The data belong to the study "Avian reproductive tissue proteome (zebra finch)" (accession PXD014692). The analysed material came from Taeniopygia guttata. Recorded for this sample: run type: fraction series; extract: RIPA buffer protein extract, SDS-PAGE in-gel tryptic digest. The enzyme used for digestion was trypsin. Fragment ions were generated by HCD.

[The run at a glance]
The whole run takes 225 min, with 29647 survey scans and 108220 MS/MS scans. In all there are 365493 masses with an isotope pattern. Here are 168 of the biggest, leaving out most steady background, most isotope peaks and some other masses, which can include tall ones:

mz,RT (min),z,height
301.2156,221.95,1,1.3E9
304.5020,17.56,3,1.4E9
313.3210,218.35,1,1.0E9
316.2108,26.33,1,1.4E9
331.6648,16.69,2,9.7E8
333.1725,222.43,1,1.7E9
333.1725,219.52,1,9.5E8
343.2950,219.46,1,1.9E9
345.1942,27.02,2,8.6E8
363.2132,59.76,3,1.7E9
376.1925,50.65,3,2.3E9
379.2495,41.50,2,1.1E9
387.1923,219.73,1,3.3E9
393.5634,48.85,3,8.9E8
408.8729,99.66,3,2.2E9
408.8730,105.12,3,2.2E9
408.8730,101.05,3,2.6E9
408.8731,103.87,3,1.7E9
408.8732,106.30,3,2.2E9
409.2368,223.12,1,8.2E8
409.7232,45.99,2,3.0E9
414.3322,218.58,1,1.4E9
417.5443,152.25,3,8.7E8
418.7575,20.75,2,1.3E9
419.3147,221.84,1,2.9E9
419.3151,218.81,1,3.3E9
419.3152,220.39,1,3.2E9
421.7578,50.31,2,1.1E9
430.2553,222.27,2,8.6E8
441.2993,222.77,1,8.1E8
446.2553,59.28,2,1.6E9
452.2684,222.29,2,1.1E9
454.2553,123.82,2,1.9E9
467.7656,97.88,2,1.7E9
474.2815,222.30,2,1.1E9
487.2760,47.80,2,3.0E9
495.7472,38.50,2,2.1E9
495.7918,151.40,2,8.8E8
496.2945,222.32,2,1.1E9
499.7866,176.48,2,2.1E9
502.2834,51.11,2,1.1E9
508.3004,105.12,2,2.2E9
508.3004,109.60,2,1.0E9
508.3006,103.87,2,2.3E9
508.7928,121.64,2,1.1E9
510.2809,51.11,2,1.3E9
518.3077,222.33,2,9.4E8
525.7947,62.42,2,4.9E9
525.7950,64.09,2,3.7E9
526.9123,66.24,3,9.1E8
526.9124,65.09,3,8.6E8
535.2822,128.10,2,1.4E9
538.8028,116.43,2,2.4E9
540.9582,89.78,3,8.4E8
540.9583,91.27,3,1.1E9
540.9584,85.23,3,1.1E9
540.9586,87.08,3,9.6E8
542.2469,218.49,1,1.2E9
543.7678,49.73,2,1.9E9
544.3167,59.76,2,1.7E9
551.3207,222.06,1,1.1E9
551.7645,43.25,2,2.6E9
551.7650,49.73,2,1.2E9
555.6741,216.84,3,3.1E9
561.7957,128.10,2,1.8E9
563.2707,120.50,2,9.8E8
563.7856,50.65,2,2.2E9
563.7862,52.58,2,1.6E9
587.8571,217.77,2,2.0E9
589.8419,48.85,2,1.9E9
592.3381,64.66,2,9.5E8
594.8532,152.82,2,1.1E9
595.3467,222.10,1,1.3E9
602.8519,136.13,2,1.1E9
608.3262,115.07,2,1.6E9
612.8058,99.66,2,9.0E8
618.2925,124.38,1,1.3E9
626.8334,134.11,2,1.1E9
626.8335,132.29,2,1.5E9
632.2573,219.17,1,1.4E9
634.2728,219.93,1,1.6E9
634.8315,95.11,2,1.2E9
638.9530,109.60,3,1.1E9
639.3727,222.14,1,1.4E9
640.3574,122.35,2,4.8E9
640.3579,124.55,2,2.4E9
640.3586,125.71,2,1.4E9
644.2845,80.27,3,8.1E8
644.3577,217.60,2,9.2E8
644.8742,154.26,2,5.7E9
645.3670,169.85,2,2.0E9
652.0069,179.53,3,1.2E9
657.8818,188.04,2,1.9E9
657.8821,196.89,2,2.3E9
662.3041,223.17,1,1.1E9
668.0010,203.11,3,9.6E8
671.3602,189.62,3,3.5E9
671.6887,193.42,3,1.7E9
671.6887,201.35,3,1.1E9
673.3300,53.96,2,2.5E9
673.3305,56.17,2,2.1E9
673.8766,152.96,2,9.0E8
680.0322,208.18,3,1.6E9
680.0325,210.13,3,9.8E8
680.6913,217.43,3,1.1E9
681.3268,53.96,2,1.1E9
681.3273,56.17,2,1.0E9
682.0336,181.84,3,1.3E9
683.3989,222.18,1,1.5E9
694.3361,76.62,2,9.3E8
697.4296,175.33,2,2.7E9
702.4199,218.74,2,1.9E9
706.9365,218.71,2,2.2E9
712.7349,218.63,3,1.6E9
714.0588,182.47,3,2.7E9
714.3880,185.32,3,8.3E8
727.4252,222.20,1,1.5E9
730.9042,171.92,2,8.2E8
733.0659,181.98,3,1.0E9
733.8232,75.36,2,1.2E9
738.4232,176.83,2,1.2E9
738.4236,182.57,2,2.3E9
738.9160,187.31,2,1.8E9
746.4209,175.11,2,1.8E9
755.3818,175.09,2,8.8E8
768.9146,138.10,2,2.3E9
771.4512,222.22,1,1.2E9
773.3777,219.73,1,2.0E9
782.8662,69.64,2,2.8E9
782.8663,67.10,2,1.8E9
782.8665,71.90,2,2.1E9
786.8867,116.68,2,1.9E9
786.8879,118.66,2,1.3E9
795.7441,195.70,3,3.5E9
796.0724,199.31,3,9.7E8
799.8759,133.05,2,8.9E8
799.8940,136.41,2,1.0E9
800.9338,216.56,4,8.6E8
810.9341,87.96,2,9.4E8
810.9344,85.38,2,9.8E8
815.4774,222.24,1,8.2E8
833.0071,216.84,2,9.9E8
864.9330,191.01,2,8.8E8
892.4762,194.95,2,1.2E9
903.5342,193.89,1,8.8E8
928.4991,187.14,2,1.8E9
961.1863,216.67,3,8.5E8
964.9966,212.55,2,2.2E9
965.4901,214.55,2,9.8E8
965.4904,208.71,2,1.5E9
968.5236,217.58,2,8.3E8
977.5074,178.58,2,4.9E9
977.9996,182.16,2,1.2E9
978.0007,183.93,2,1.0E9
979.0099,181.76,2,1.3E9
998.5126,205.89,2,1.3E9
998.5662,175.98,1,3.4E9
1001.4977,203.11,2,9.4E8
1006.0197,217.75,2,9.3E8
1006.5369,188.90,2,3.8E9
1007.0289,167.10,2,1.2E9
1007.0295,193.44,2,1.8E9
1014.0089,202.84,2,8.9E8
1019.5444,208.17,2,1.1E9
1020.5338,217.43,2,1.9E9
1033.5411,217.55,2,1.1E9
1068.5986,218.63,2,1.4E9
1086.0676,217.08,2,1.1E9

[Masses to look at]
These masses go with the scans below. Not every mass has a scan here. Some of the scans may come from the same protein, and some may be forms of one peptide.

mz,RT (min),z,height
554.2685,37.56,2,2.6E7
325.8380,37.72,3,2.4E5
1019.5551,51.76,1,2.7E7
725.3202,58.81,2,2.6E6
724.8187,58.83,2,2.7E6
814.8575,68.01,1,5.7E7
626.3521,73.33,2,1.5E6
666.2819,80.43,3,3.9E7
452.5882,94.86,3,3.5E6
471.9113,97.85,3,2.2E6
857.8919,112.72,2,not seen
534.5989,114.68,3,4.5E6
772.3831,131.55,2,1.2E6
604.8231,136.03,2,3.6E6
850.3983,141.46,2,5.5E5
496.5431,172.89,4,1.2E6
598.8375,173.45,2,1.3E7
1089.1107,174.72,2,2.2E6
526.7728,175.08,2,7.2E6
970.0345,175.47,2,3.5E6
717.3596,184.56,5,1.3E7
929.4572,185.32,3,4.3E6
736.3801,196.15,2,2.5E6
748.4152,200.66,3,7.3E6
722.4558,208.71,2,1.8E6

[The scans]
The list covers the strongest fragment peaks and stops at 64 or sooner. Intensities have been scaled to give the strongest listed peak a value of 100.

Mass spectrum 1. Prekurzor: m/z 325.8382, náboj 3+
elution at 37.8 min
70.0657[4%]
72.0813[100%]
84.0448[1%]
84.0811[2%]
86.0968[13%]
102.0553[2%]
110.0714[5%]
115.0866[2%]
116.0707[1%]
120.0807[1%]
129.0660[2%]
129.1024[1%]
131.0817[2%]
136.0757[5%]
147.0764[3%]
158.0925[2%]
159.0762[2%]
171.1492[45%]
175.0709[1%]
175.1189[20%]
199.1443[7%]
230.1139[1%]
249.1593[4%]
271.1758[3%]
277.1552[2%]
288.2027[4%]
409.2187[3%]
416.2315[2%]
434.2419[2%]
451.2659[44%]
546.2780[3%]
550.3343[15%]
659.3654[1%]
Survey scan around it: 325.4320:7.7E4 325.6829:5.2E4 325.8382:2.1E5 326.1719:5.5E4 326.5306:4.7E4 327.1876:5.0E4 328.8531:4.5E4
Ion assignments: {"175.1189": "y1", "409.2187": "y3", "546.2780": "y4", "659.3654": "y5", "175.0709": "b2", "158.0925": "y1-NH3", "147.0764": "a2", "86.0968": "L/I immonium", "110.0714": "H immonium", "120.0807": "F immonium"}
Leading candidate: SSAALHFSR, very strong
From: Corrinoid adenosyltransferase MMAB (MMAB, H0ZAI0)

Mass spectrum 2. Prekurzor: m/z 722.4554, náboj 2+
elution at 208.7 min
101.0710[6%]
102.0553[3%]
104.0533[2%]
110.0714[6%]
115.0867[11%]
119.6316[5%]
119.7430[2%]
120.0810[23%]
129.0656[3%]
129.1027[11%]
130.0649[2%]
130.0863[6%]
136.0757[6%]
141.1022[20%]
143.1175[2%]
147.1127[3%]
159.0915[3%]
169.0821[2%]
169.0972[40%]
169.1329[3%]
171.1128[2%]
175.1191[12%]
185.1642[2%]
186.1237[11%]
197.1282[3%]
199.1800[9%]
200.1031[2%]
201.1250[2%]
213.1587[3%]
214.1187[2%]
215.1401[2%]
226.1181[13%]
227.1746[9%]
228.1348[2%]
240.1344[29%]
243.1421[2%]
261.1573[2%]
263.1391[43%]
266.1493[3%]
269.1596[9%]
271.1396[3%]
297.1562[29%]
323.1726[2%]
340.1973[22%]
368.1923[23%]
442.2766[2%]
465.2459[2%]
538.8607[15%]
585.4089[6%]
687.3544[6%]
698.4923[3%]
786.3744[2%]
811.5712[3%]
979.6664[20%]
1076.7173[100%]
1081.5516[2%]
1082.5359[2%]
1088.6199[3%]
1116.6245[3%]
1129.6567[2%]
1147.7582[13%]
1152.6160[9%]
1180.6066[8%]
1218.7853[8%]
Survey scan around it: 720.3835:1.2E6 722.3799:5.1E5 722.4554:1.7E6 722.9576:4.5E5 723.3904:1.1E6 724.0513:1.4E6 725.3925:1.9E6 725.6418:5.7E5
Ion assignments: {"175.1191": "y1", "585.4089": "y5", "698.4923": "y6", "811.5712": "y7", "979.6664": "y9", "1076.7173": "y10", "538.8607": "y10^2", "1147.7582": "y11", "1218.7853": "y12", "129.0656": "b2", "226.1181": "b3", "297.1562": "b4", "368.1923": "b5", "465.2459": "b6", "101.0710": "a2", "269.1596": "a4", "340.1973": "a5", "141.1022": "int(AP-CO)", "169.0972": "int(AP)", "199.1800": "int(LL-CO)", "227.1746": "int(LL)", "240.1344": "int(APA)", "266.1493": "int(APP)"}
Leading candidate: GAPAAPPALLLLLAR, very strong
From: Vacuolar protein sorting-associated protein 51 homolog (VPS51, H0Z953)

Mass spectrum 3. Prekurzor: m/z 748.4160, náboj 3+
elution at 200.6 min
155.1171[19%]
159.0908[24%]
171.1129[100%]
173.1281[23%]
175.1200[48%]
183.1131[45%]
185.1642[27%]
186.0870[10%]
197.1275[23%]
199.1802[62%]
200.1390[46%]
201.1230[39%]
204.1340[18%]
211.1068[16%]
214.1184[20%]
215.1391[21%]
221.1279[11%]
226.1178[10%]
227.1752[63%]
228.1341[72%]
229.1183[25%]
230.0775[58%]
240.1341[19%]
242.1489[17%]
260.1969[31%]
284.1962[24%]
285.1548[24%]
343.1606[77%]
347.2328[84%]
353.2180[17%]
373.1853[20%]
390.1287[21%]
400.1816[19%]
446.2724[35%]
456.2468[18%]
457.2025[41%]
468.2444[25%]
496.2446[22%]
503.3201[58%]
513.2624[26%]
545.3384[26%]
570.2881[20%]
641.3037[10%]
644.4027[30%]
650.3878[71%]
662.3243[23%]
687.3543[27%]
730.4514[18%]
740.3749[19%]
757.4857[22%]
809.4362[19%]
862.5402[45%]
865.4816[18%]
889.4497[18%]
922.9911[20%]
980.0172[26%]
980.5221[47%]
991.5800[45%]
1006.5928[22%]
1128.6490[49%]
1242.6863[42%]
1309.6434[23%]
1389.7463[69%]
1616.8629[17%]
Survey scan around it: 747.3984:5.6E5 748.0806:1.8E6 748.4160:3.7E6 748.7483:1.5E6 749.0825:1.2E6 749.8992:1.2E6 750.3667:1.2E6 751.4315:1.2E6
Ion assignments: {"260.1969": "y2", "347.2328": "y3", "503.3201": "y5", "650.3878": "y6", "862.5402": "y8", "991.5800": "y9", "1128.6490": "y10", "1242.6863": "y11", "1389.7463": "y12", "1616.8629": "y14", "865.4816": "y15^2", "922.9911": "y16^2", "980.0172": "y17^2", "171.1129": "b2", "284.1962": "b3", "513.2624": "b5", "215.1391": "y4-NH3^2", "496.2446": "b5-NH3", "285.1548": "int(GIN)", "343.1606": "int(IND)", "400.1816": "int(GIND)", "456.2468": "int(INDL)", "457.2025": "int(NDLN)", "980.5221": "y17^2 M+1"}
Leading candidate: LGINDLNIFNHELVFGVSIK selected as M+1, very strong
From: Bleomycin hydrolase (BLMH, A0A674GHQ2)

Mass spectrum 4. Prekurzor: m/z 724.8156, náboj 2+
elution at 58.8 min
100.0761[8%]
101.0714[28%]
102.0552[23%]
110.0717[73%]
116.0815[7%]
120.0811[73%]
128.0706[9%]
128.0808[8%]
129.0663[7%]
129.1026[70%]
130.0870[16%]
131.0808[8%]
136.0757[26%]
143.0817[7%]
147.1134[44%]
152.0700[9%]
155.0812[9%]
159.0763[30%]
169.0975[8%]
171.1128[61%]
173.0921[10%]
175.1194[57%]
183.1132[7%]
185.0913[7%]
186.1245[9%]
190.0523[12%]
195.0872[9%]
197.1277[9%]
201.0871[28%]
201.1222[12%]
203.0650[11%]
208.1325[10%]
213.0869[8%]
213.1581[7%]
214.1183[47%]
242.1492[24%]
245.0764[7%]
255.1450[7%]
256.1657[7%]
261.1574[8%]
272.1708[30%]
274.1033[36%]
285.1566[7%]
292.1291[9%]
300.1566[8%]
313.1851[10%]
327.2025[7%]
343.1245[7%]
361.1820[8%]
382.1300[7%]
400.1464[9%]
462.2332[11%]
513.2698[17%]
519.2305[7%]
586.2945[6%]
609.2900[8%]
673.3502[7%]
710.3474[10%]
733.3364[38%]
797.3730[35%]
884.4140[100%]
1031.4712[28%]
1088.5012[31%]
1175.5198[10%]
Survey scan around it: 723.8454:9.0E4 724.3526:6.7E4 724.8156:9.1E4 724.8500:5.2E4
Ion assignments: {"175.1194": "y1", "361.1820": "y3", "462.2332": "y4", "609.2900": "y5", "710.3474": "y6", "797.3730": "y7", "884.4140": "y8", "1031.4712": "y9", "1088.5012": "y10", "1175.5198": "y11", "159.0763": "b2", "274.1033": "b3", "343.1245": "b4-H2O", "400.1464": "b5-H2O", "131.0808": "a2", "292.1291": "int(SGF)", "102.0552": "E immonium", "120.0811": "F immonium"}
Leading candidate: TGDSGFSSTFTGER, very strong
From: Corrinoid adenosyltransferase MMAB (MMAB, H0ZAI0)

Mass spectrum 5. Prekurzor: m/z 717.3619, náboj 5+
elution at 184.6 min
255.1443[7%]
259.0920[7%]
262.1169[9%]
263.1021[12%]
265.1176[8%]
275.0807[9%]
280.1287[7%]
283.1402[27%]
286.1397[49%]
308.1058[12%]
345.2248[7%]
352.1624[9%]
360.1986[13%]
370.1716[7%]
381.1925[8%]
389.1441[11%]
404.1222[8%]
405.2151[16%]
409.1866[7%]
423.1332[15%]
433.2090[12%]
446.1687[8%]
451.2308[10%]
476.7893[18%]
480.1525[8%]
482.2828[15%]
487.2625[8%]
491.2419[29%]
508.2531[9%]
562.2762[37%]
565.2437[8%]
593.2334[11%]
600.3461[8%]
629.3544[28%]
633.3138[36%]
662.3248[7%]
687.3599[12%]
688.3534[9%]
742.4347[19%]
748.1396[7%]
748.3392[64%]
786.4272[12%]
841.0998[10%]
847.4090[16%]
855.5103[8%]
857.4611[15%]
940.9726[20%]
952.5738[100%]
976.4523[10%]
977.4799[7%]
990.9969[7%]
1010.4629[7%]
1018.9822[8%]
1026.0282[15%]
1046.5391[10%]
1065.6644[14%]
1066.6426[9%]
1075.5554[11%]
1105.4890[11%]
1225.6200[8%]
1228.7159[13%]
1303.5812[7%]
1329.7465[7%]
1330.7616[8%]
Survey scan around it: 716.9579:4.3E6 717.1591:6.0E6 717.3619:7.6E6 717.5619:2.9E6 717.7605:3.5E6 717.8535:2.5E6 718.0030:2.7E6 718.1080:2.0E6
Ion assignments: {"345.2248": "y3", "482.2828": "y4", "629.3544": "y5", "742.4347": "y6", "855.5103": "y7", "952.5738": "y8", "476.7893": "y8^2", "1065.6644": "y9", "1228.7159": "y10", "1329.7465": "y11", "286.1397": "b3", "433.2090": "b4", "593.2334": "b5", "405.2151": "a4", "565.2437": "a5", "283.1402": "int(PGQ)", "370.1716": "int(PGQS)", "423.1332": "int(DFC(+57.02))"}
Leading candidate: GIDFC(+57.02)PGQSVAGVTTHTQEEHTYLPLLFHLGR selected as M+2, moderate or GIDFC(+57.02)PGQSVAGVTTHTQ(+0.98)EEHTYLPLLFHLGR selected as M+1, very weak
Deamidation and a 13C precursor both add about 1 Da.
From: N-acetylgalactosamine-6-sulfatase (GALNS, H0ZBP4)

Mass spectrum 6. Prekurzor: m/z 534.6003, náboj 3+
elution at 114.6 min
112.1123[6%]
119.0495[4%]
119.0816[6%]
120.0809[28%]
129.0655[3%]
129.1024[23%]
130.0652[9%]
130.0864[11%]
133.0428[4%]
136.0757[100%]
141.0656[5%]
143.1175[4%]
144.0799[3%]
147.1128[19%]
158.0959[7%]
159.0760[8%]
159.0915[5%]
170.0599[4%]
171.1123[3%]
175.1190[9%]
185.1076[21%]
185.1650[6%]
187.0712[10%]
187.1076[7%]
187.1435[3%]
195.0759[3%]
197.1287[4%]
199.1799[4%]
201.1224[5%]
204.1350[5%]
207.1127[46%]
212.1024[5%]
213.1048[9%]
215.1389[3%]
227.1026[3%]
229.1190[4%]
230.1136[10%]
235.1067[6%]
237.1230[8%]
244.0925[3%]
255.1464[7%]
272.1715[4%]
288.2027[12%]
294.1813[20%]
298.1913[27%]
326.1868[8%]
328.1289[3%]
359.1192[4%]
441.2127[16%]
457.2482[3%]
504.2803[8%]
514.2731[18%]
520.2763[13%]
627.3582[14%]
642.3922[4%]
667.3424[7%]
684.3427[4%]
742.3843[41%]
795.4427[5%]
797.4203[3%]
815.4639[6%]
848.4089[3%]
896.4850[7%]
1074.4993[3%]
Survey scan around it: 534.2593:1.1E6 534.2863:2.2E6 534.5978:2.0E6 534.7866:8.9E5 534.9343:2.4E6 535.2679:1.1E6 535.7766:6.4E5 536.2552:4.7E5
Ion assignments: {"147.1128": "y1", "294.1813": "y2", "520.2763": "y4", "667.3424": "y5", "795.4427": "y6", "896.4850": "y7", "684.3427": "y12^2", "235.1067": "b2", "129.1024": "y1-H2O", "130.0864": "y1-NH3", "207.1127": "a2", "244.0925": "int(GEG)", "359.1192": "int(GEGD)", "120.0809": "F immonium", "136.0757": "Y immonium"}
Leading candidate: AYGEGDLTKFPEFK, very strong
From: ATP synthase-coupling factor 6, mitochondrial (ATP5PF, H1A2A2)

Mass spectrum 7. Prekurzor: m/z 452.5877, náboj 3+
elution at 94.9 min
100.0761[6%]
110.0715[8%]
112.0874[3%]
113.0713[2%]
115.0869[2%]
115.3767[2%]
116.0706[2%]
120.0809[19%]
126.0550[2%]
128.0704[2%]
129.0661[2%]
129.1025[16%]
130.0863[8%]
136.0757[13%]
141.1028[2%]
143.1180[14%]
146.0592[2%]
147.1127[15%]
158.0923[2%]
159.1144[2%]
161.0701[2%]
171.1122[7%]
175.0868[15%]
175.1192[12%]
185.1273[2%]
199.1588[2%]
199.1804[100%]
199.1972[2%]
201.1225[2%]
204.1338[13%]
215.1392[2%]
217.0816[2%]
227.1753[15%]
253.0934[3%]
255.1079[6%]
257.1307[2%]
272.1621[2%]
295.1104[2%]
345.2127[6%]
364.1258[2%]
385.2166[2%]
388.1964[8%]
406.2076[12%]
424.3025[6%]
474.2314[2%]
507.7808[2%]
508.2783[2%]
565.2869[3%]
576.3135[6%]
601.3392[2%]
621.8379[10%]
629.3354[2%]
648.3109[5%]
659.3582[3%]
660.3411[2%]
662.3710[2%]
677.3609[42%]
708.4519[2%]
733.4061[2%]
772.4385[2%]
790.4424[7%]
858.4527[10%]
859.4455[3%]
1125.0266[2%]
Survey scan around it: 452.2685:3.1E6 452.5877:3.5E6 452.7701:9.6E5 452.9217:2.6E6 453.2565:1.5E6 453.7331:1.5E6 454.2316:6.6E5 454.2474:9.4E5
Ion assignments: {"175.1192": "y1", "648.3109": "y4", "858.4527": "y6", "507.7808": "y7^2", "565.2869": "y8^2", "621.8379": "y9^2", "227.1753": "b2", "708.4519": "b6", "158.0923": "y1-NH3", "199.1804": "a2", "112.0874": "R-NH3 immonium", "120.0809": "F immonium", "136.0757": "Y immonium", "508.2783": "y7^2 M+1"}
Leading candidate: LIDRPIFYYR, very strong
From: N-acetylgalactosamine-6-sulfatase (GALNS, H0ZBP4)

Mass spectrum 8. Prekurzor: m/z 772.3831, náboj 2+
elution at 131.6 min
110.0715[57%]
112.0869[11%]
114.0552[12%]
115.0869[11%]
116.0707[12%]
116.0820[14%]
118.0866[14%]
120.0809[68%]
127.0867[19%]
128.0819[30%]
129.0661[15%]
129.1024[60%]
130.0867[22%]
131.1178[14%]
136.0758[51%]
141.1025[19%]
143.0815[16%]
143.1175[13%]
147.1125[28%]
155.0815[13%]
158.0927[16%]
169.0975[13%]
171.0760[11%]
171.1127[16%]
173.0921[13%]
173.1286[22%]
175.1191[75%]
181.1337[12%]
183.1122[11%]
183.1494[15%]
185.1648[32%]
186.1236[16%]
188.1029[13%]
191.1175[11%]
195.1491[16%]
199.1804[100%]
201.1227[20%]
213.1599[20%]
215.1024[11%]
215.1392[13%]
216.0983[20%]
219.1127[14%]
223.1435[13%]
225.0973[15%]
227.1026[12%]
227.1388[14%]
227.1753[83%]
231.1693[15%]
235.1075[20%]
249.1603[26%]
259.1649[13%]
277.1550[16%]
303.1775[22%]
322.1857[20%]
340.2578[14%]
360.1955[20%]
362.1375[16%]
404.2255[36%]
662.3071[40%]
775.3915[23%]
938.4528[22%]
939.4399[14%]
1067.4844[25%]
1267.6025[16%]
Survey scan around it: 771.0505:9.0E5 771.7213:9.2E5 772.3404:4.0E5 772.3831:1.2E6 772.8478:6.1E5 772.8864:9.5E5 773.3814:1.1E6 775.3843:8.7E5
Ion assignments: {"175.1191": "y1", "360.1955": "y4", "662.3071": "y7", "775.3915": "y8", "938.4528": "y9", "1067.4844": "y10", "1267.6025": "y12", "277.1550": "b2", "158.0927": "y1-NH3", "249.1603": "a2", "112.0869": "R-NH3 immonium", "136.0758": "Y immonium"}
Leading candidate: LYTVEYLGNMAGGR, very strong
From: Bleomycin hydrolase (BLMH, A0A674GHQ2)

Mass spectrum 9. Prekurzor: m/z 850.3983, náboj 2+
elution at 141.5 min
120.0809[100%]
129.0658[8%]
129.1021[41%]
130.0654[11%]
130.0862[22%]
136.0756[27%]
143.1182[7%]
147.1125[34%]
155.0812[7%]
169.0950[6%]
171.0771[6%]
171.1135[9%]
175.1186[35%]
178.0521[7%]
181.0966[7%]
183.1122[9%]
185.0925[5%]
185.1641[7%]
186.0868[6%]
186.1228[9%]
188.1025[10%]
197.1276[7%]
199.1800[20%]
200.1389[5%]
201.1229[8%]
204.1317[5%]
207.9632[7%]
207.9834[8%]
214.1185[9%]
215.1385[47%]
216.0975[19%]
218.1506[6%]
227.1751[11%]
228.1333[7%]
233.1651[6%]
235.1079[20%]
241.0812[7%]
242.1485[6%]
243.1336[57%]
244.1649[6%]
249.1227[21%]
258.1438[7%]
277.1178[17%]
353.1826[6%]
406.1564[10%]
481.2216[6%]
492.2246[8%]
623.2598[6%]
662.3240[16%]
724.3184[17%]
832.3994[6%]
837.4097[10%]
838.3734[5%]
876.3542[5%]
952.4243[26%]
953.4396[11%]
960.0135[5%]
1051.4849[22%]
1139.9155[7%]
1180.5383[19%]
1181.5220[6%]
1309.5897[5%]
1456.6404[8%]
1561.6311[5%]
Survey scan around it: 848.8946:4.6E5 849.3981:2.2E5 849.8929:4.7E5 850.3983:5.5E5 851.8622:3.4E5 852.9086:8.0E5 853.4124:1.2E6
Ion assignments: {"147.1125": "y1", "492.2246": "y4", "623.2598": "y5", "724.3184": "y6", "837.4097": "y7", "952.4243": "y8", "1051.4849": "y9", "1180.5383": "y10", "1309.5897": "y11", "1456.6404": "y12", "243.1336": "b2", "129.1021": "y1-H2O", "130.0862": "y1-NH3", "258.1438": "y2-H2O", "215.1385": "a2", "249.1227": "int(EF-CO)", "277.1178": "int(EF)", "120.0809": "F immonium"}
Leading candidate: IEFEEVDITMSEEK selected as M+1, very strong
From: SH3 domain binding glutamate rich protein like 2 (SH3BGRL2, A0A674HF43)

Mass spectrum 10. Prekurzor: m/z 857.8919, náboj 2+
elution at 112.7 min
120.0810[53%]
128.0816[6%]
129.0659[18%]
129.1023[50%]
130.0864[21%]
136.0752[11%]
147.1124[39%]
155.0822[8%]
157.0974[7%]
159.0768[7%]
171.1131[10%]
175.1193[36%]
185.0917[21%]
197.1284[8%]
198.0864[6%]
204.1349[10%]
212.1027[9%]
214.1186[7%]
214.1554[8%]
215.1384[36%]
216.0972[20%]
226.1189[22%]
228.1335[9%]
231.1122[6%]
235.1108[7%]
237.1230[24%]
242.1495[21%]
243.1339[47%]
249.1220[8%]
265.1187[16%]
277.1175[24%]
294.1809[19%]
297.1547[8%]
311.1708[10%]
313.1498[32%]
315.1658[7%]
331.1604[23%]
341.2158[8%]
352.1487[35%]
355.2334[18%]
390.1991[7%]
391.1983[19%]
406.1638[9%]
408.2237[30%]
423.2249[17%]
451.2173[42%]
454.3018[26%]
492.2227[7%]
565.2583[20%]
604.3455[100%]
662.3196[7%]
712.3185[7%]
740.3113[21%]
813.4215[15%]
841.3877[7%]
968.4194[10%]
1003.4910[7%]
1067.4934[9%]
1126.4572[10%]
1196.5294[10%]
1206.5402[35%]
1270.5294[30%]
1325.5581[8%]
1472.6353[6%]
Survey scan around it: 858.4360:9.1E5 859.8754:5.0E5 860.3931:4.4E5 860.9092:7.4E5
Ion assignments: {"147.1124": "y1", "492.2227": "y4", "740.3113": "y6", "968.4194": "y8", "1067.4934": "y9", "1196.5294": "y10", "1325.5581": "y11", "1472.6353": "y12", "243.1339": "b2", "390.1991": "b3", "129.1023": "y1-H2O", "130.0864": "y1-NH3", "1003.4910": "y9-CH4SO", "215.1384": "a2", "120.0810": "F immonium"}
Leading candidate: IEFEEVDITM(+15.99)SEEK, very strong
From: SH3 domain binding glutamate rich protein like 2 (SH3BGRL2, A0A674HF43)

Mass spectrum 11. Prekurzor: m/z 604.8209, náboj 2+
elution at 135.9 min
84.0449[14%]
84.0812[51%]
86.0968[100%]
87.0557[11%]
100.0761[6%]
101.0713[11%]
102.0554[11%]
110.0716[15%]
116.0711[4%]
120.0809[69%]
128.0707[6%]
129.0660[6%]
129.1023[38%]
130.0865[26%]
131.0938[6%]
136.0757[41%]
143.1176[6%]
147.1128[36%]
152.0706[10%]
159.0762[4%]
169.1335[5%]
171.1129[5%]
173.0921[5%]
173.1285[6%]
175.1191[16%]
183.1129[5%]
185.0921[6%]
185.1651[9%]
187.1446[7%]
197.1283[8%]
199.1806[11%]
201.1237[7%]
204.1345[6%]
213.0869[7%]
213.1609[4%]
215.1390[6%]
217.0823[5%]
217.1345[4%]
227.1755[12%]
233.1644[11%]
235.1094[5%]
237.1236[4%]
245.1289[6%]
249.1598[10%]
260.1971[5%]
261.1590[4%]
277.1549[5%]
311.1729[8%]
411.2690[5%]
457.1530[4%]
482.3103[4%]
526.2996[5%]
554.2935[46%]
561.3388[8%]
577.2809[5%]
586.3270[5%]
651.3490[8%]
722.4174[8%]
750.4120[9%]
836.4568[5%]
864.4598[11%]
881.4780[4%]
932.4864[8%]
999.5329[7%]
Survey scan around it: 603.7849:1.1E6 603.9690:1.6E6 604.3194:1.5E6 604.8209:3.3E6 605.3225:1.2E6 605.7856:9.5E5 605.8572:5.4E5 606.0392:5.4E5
Ion assignments: nothing assigned
Leading candidate: unknown

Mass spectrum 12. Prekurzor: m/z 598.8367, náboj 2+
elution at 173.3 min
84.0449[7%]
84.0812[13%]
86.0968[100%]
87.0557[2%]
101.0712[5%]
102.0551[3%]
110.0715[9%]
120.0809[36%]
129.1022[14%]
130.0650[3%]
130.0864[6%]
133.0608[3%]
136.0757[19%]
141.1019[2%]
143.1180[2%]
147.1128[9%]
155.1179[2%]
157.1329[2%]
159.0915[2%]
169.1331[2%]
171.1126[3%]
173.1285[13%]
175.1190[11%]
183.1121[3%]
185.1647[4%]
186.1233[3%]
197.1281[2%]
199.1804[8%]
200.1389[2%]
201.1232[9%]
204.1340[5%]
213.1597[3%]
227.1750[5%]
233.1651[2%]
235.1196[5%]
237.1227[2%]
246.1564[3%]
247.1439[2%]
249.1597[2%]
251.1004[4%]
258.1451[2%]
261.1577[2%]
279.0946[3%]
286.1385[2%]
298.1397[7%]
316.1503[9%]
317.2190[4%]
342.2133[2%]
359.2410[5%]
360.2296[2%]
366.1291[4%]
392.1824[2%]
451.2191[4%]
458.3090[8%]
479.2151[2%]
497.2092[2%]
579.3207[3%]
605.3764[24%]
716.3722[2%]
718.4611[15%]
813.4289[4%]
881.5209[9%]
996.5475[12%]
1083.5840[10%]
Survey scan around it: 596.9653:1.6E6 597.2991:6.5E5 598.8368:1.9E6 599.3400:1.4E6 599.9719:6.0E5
Ion assignments: {"175.1190": "y1", "246.1564": "y2", "359.2410": "y3", "458.3090": "y4", "605.3764": "y5", "718.4611": "y6", "881.5209": "y7", "996.5475": "y8", "1083.5840": "y9", "201.1232": "b2", "316.1503": "b3", "479.2151": "b4", "342.2133": "y3-NH3", "183.1121": "b2-H2O", "298.1397": "b3-H2O", "173.1285": "a2", "451.2191": "a4", "185.1647": "int(VL-CO)", "213.1597": "int(VL)", "233.1651": "int(LF-CO)", "247.1439": "int(FV)", "261.1577": "int(LF)", "360.2296": "int(LFV)", "366.1291": "int(SDY)", "392.1824": "int(DYL)", "86.0968": "L/I immonium", "120.0809": "F immonium", "136.0757": "Y immonium"}
Leading candidate: LSDYLFVLAR, very strong
From: Corrinoid adenosyltransferase MMAB (MMAB, H0ZAI0)

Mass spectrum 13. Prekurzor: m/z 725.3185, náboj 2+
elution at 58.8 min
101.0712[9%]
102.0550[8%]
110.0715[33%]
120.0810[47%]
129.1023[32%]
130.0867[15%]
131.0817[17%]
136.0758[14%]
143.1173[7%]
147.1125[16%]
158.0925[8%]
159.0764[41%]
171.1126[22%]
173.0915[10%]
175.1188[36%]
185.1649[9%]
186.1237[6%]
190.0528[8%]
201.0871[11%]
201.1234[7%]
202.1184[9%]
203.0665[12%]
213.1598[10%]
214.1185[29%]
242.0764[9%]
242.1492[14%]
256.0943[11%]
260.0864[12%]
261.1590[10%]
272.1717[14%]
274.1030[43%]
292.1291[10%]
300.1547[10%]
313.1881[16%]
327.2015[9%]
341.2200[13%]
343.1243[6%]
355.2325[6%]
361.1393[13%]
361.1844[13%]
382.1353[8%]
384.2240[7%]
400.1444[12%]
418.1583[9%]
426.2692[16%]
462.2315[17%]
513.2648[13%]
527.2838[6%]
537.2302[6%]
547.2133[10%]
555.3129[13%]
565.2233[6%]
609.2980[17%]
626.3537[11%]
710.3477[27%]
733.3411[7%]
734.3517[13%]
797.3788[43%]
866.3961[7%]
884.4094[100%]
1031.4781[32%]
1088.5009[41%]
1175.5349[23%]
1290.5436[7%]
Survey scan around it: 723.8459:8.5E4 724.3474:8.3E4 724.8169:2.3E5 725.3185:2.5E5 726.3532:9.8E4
Ion assignments: {"175.1188": "y1", "361.1844": "y3", "462.2315": "y4", "609.2980": "y5", "710.3477": "y6", "797.3788": "y7", "884.4094": "y8", "1031.4781": "y9", "1088.5009": "y10", "1175.5349": "y11", "159.0764": "b2", "274.1030": "b3", "361.1393": "b4", "418.1583": "b5", "565.2233": "b6", "158.0925": "y1-NH3", "866.3961": "y8-H2O", "256.0943": "b3-H2O", "343.1243": "b4-H2O", "400.1444": "b5-H2O", "547.2133": "b6-H2O", "131.0817": "a2", "537.2302": "a6", "203.0665": "int(DS)", "242.0764": "int(GDS-H2O)", "260.0864": "int(GDS)", "292.1291": "int(SGF)", "102.0550": "E immonium", "120.0810": "F immonium"}
Leading candidate: TGDSGFSSTFTGER selected as M+1, very strong
From: Corrinoid adenosyltransferase MMAB (MMAB, H0ZAI0)

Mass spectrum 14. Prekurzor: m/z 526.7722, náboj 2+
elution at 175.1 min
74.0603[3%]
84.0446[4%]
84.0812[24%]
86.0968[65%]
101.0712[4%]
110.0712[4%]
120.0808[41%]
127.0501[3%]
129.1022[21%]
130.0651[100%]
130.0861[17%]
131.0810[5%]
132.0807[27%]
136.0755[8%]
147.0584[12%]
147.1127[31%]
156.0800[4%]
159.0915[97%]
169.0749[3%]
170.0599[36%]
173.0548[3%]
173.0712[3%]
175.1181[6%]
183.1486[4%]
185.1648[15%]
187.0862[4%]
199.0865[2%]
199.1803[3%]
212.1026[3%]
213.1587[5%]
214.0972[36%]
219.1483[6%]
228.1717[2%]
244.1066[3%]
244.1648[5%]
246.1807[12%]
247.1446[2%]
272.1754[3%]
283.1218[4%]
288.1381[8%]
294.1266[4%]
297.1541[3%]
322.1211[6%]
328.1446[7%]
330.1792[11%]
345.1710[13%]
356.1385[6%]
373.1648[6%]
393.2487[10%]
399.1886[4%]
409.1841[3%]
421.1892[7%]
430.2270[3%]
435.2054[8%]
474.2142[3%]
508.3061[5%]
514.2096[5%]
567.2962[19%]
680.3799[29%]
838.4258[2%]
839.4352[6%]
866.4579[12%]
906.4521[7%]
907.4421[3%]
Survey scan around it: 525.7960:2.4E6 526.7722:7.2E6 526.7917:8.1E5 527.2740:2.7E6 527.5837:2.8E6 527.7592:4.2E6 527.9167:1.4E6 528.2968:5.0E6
Ion assignments: nothing assigned
Leading candidate: no reliable match

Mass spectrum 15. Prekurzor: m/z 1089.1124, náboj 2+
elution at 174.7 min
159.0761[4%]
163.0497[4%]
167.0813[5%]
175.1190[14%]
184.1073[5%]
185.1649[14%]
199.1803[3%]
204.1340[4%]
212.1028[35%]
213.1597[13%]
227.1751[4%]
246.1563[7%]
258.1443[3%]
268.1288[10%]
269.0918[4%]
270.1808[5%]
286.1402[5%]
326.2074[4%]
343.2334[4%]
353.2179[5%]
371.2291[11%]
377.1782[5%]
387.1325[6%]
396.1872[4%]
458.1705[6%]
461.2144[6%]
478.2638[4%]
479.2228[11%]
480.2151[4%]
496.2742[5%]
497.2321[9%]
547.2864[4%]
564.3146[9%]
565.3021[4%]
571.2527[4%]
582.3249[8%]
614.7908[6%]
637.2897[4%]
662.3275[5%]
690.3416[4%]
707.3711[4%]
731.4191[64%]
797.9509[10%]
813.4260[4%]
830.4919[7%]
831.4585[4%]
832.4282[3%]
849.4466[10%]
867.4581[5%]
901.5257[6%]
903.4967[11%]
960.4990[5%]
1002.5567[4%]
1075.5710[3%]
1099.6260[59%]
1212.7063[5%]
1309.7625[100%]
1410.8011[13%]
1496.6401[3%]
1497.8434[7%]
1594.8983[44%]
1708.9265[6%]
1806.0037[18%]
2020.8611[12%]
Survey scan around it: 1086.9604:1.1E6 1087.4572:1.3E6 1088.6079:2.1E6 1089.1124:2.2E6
Ion assignments: {"175.1190": "y1", "246.1563": "y2", "731.4191": "y6", "830.4919": "y7", "901.5257": "y8", "1099.6260": "y10", "1212.7063": "y11", "1309.7625": "y12", "1410.8011": "y13", "1497.8434": "y14", "1594.8983": "y15", "797.9509": "y15^2", "1708.9265": "y16", "1806.0037": "y17", "903.4967": "y17^2", "213.1597": "b2", "270.1808": "b3", "371.2291": "b4", "582.3249": "b6", "867.4581": "b9", "353.2179": "b4-H2O", "564.3146": "b6-H2O", "565.3021": "b6-NH3", "849.4466": "b9-H2O", "185.1649": "a2", "343.2334": "a4", "159.0761": "int(GT)", "184.1073": "int(PN-CO)", "212.1028": "int(PN)", "258.1443": "int(VGT)", "268.1288": "int(PST-H2O)", "286.1402": "int(PST)", "396.1872": "int(PNPS)", "496.2742": "int(PSTPL)", "497.2321": "int(PNPST)"}
Leading candidate: LVGTPNPSTPLPTAVPQFIAR selected as M+1, very strong
From: RNA binding protein, mRNA processing factor (RBPMS, A0A674HDP3)

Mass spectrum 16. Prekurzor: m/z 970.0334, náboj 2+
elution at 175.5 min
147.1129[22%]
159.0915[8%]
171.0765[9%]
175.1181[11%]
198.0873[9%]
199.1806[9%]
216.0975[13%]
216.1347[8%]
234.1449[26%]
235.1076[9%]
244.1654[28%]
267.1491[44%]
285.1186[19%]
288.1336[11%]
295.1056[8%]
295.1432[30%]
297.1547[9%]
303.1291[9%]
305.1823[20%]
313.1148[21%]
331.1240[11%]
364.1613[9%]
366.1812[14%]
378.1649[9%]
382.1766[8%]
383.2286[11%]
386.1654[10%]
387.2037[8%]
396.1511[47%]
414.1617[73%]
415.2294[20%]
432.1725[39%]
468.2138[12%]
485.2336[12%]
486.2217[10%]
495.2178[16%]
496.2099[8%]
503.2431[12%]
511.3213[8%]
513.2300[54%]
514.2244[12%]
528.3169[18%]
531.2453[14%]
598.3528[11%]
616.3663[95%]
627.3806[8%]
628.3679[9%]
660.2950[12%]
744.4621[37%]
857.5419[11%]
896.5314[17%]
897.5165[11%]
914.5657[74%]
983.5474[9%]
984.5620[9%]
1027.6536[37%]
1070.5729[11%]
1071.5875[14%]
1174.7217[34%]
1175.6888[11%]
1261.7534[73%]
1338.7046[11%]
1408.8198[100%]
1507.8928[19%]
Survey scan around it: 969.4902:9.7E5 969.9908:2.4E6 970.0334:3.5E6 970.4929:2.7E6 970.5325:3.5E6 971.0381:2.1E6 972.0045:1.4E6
Ion assignments: {"147.1129": "y1", "234.1449": "y2", "305.1823": "y3", "616.3663": "y6", "744.4621": "y7", "857.5419": "y8", "914.5657": "y9", "1027.6536": "y10", "1174.7217": "y11", "1261.7534": "y12", "1408.8198": "y13", "1507.8928": "y14", "331.1240": "b3", "432.1725": "b4", "531.2453": "b5", "216.1347": "y2-H2O", "598.3528": "y6-H2O", "313.1148": "b3-H2O", "414.1617": "b4-H2O", "513.2300": "b5-H2O", "660.2950": "b6-H2O", "303.1291": "a3", "503.2431": "a5", "198.0873": "int(NT-H2O)", "216.0975": "int(NT)", "235.1076": "int(FS)", "382.1766": "int(FSF)", "383.2286": "int(PTLA)"}
Leading candidate: ESNTVFSFLGLKPTLASK, very strong
From: SH3 domain binding glutamate rich protein like 2 (SH3BGRL2, A0A674HF43)

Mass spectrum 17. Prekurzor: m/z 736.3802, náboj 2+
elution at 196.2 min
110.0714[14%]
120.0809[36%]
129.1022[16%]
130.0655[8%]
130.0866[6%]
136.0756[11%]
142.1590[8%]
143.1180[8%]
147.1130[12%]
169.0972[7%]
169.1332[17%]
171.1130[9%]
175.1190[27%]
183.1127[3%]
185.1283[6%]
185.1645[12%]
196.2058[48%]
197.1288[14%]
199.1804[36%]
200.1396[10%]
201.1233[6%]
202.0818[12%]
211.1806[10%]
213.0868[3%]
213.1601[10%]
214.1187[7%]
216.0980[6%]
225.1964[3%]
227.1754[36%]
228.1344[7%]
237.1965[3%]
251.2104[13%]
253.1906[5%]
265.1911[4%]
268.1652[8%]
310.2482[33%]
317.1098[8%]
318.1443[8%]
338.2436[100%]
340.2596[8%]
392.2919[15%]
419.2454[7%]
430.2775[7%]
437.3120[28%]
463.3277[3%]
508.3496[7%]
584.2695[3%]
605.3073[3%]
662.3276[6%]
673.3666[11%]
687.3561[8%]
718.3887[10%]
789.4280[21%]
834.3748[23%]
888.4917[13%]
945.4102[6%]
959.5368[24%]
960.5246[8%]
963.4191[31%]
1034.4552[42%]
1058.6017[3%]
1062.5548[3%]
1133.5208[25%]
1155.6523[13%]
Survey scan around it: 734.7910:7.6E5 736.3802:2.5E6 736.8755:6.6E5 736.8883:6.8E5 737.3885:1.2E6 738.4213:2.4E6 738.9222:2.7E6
Ion assignments: {"175.1190": "y1", "419.2454": "y3", "605.3073": "y5", "718.3887": "y6", "789.4280": "y7", "888.4917": "y8", "959.5368": "y9", "1058.6017": "y10", "1155.6523": "y11", "202.0818": "b2", "317.1098": "b3", "584.2695": "b6"}
Leading candidate: SNDPVAVALADMLR, very strong
From: Tropomodulin 3 (LOC100228347, H0Z925)

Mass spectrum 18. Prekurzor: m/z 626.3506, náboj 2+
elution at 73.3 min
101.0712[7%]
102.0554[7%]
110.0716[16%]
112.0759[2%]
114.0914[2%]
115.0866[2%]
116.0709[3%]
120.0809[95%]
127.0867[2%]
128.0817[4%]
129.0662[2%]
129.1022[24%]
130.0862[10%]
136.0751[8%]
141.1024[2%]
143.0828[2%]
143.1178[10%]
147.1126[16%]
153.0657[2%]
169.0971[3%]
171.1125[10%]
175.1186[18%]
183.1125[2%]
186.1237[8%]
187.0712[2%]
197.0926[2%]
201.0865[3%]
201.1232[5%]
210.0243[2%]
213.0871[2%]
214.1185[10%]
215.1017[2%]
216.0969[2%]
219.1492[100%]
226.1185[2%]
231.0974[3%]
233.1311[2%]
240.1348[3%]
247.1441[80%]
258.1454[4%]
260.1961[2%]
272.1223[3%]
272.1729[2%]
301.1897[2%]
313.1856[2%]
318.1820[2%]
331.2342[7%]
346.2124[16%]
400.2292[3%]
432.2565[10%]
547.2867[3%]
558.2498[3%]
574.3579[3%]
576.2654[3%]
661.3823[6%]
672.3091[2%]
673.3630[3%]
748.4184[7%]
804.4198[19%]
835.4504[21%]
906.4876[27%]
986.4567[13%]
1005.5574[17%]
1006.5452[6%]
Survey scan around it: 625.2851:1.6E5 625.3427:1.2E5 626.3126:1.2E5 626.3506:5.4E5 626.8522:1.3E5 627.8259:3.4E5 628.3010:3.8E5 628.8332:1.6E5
Ion assignments: {"147.1126": "y1", "260.1961": "y2", "331.2342": "y3", "574.3579": "y6", "661.3823": "y7", "748.4184": "y8", "835.4504": "y9", "906.4876": "y10", "1005.5574": "y11", "247.1441": "b2", "346.2124": "b3", "129.1022": "y1-H2O", "130.0862": "y1-NH3", "219.1492": "a2", "143.1178": "int(VA-CO)", "171.1125": "int(VA)", "240.1348": "int(VAS-H2O)", "258.1454": "int(VAS)", "318.1820": "int(FVA)", "120.0809": "F immonium"}
Leading candidate: VFVASSSGSVAIK, very strong
From: SH3 domain binding glutamate rich protein like 2 (SH3BGRL2, A0A674HF43)

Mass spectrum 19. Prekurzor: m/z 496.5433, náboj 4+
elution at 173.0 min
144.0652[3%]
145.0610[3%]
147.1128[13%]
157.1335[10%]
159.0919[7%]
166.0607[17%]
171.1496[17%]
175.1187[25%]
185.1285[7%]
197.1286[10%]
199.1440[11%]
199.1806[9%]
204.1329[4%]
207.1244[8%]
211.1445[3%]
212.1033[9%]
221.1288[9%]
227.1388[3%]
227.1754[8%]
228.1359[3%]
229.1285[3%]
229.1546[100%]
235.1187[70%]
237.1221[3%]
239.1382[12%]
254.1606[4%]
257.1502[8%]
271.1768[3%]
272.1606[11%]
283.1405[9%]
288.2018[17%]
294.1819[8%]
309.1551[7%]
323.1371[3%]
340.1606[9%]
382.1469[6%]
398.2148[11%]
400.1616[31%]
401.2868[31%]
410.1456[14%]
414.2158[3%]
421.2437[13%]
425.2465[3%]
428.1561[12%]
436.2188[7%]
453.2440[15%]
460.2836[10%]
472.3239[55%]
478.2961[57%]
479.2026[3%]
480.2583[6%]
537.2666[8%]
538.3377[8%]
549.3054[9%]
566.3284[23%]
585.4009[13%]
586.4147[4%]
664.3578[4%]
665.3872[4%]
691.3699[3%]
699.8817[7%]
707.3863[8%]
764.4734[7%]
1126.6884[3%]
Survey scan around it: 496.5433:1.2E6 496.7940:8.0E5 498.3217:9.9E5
Ion assignments: {"175.1187": "y1", "288.2018": "y2", "401.2868": "y3", "472.3239": "y4", "585.4009": "y5", "478.2961": "y9^2", "145.0610": "b2", "398.2148": "b4", "664.3578": "b13^2", "699.8817": "b14^2", "271.1768": "y2-NH3", "691.3699": "b14-NH3^2", "309.1551": "int(PPN)", "537.2666": "int(PPNLD)"}
Leading candidate: GSPRPPKPPNLDAALALLR, very strong
From: Protein FAM89A (FAM89A, A0A674HGP4)

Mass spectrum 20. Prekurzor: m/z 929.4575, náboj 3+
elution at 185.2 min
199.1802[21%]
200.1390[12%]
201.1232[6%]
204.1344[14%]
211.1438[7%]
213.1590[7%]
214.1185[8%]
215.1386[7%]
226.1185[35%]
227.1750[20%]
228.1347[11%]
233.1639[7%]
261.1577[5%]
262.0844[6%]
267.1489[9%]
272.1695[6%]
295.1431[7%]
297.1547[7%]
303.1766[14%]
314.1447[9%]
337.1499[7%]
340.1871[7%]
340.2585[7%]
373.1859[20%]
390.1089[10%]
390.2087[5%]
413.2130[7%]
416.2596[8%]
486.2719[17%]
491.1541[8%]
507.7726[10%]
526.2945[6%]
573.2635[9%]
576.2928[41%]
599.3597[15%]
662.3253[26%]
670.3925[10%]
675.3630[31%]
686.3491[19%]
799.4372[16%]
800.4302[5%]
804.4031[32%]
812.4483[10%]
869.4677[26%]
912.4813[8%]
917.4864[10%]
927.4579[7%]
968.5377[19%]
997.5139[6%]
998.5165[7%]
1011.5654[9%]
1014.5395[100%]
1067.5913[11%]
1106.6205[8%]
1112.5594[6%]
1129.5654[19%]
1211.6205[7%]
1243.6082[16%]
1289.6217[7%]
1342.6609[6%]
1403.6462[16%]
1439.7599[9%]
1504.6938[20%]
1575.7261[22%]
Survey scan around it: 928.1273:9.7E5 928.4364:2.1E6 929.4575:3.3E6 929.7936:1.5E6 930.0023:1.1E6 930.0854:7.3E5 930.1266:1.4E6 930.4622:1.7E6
Ion assignments: {"303.1766": "y2", "416.2596": "y3", "576.2928": "y4", "675.3630": "y5", "804.4031": "y6", "917.4864": "y7", "1014.5395": "y8", "507.7726": "y8^2", "1129.5654": "y9", "1243.6082": "y10", "1403.6462": "y11", "1504.6938": "y12", "1575.7261": "y13", "573.2635": "b5", "686.3491": "b6", "799.4372": "b7", "998.5165": "b9", "1112.5594": "b10", "997.5139": "y8-NH3", "199.1802": "int(LL-CO)", "211.1438": "int(PL)", "214.1185": "int(NV)", "226.1185": "int(PQ)", "227.1750": "int(LL)", "233.1639": "int(FL-CO)", "261.1577": "int(FL)", "262.0844": "int(TC(+57.02))", "314.1447": "int(AQN)", "340.1871": "int(PLE)", "373.1859": "int(PQF)", "390.1089": "int(C(+57.02)ND)", "413.2130": "int(AQNV)", "486.2719": "int(PQFL)", "491.1541": "int(TC(+57.02)ND)", "670.3925": "int(PQFLLA)"}
Leading candidate: AEPQFLLAQNVATC(+57.02)NDPLEVC(+57.02)LQR, very strong
From: Bleomycin hydrolase (BLMH, A0A674GHQ2)

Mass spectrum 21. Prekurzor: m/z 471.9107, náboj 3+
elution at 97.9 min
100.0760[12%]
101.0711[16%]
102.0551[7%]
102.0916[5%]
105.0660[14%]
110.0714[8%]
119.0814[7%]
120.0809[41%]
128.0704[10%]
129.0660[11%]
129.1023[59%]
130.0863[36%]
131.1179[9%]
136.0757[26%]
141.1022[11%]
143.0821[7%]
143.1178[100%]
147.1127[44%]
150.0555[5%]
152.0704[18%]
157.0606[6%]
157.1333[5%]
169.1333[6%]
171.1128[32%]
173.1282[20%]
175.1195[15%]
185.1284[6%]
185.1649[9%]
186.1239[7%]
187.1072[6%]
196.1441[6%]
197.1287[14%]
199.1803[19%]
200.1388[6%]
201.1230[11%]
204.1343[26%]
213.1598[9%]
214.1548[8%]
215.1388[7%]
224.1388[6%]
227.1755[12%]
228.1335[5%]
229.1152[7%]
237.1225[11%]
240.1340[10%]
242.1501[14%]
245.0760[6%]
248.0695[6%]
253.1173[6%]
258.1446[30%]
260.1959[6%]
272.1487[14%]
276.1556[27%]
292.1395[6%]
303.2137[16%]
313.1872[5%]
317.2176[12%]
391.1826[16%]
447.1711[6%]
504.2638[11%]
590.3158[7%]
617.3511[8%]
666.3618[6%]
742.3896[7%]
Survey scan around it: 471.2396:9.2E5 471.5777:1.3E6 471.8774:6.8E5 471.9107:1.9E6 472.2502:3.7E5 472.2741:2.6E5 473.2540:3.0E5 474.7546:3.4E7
Ion assignments: nothing assigned
Leading candidate: not identified

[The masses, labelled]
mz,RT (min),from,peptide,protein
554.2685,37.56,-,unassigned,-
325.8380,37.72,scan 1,SSAALHFSR,MMAB
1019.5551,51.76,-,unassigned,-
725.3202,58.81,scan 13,TGDSGFSSTFTGER selected as M+1,MMAB
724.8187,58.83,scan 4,TGDSGFSSTFTGER,MMAB
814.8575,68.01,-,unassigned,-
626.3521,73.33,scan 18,VFVASSSGSVAIK,SH3BGRL2
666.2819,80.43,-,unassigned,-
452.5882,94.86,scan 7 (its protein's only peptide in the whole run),LIDRPIFYYR,GALNS (rests on one peptide)
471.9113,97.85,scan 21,unassigned,-
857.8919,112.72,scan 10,IEFEEVDITM(+15.99)SEEK,SH3BGRL2
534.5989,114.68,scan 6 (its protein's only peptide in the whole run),AYGEGDLTKFPEFK,ATP5PF (rests on one peptide)
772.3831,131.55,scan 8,LYTVEYLGNMAGGR,BLMH
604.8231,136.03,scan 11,unassigned,-
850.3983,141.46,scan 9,IEFEEVDITMSEEK selected as M+1,SH3BGRL2
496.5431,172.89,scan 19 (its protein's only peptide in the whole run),GSPRPPKPPNLDAALALLR,FAM89A (rests on one peptide)
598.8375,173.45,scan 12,LSDYLFVLAR,MMAB
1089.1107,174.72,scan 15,LVGTPNPSTPLPTAVPQFIAR selected as M+1,RBPMS
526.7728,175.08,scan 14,unassigned,-
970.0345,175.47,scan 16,ESNTVFSFLGLKPTLASK,SH3BGRL2
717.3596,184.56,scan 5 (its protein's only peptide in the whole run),GIDFC(+57.02)PGQSVAGVTTHTQEEHTYLPLLFHLGR selected as M+2 (uncertain),GALNS (rests on one peptide)
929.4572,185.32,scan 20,AEPQFLLAQNVATC(+57.02)NDPLEVC(+57.02)LQR,BLMH
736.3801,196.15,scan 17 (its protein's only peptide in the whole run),SNDPVAVALADMLR,Tropomodulin 3 (H0Z925) (rests on one peptide)
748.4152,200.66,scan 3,LGINDLNIFNHELVFGVSIK selected as M+1,BLMH
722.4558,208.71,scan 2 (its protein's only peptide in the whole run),GAPAAPPALLLLLAR,VPS51 (rests on one peptide)

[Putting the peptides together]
- Scans 1, 4, 12 and 13: 3 peptides of Corrinoid adenosyltransferase MMAB (MMAB, H0ZAI0). These scans cover residues 52-65, 168-176 and 206-215 of its 233 residues.
- Scans 3, 8 and 20: 3 peptides of Bleomycin hydrolase (BLMH, A0A674GHQ2). These scans cover residues 20-43, 283-296 and 336-355 of its 462 residues.
- Scans 5 and 7: 2 peptides of N-acetylgalactosamine-6-sulfatase (GALNS, H0ZBP4). These scans cover residues 406-415 and 444-475 of its 547 residues.
- Scans 9, 10, 16 and 18: 3 peptides of SH3 domain binding glutamate rich protein like 2 (SH3BGRL2, A0A674HF43). These scans cover residues 194-206, 221-234 and 276-293 of its 297 residues.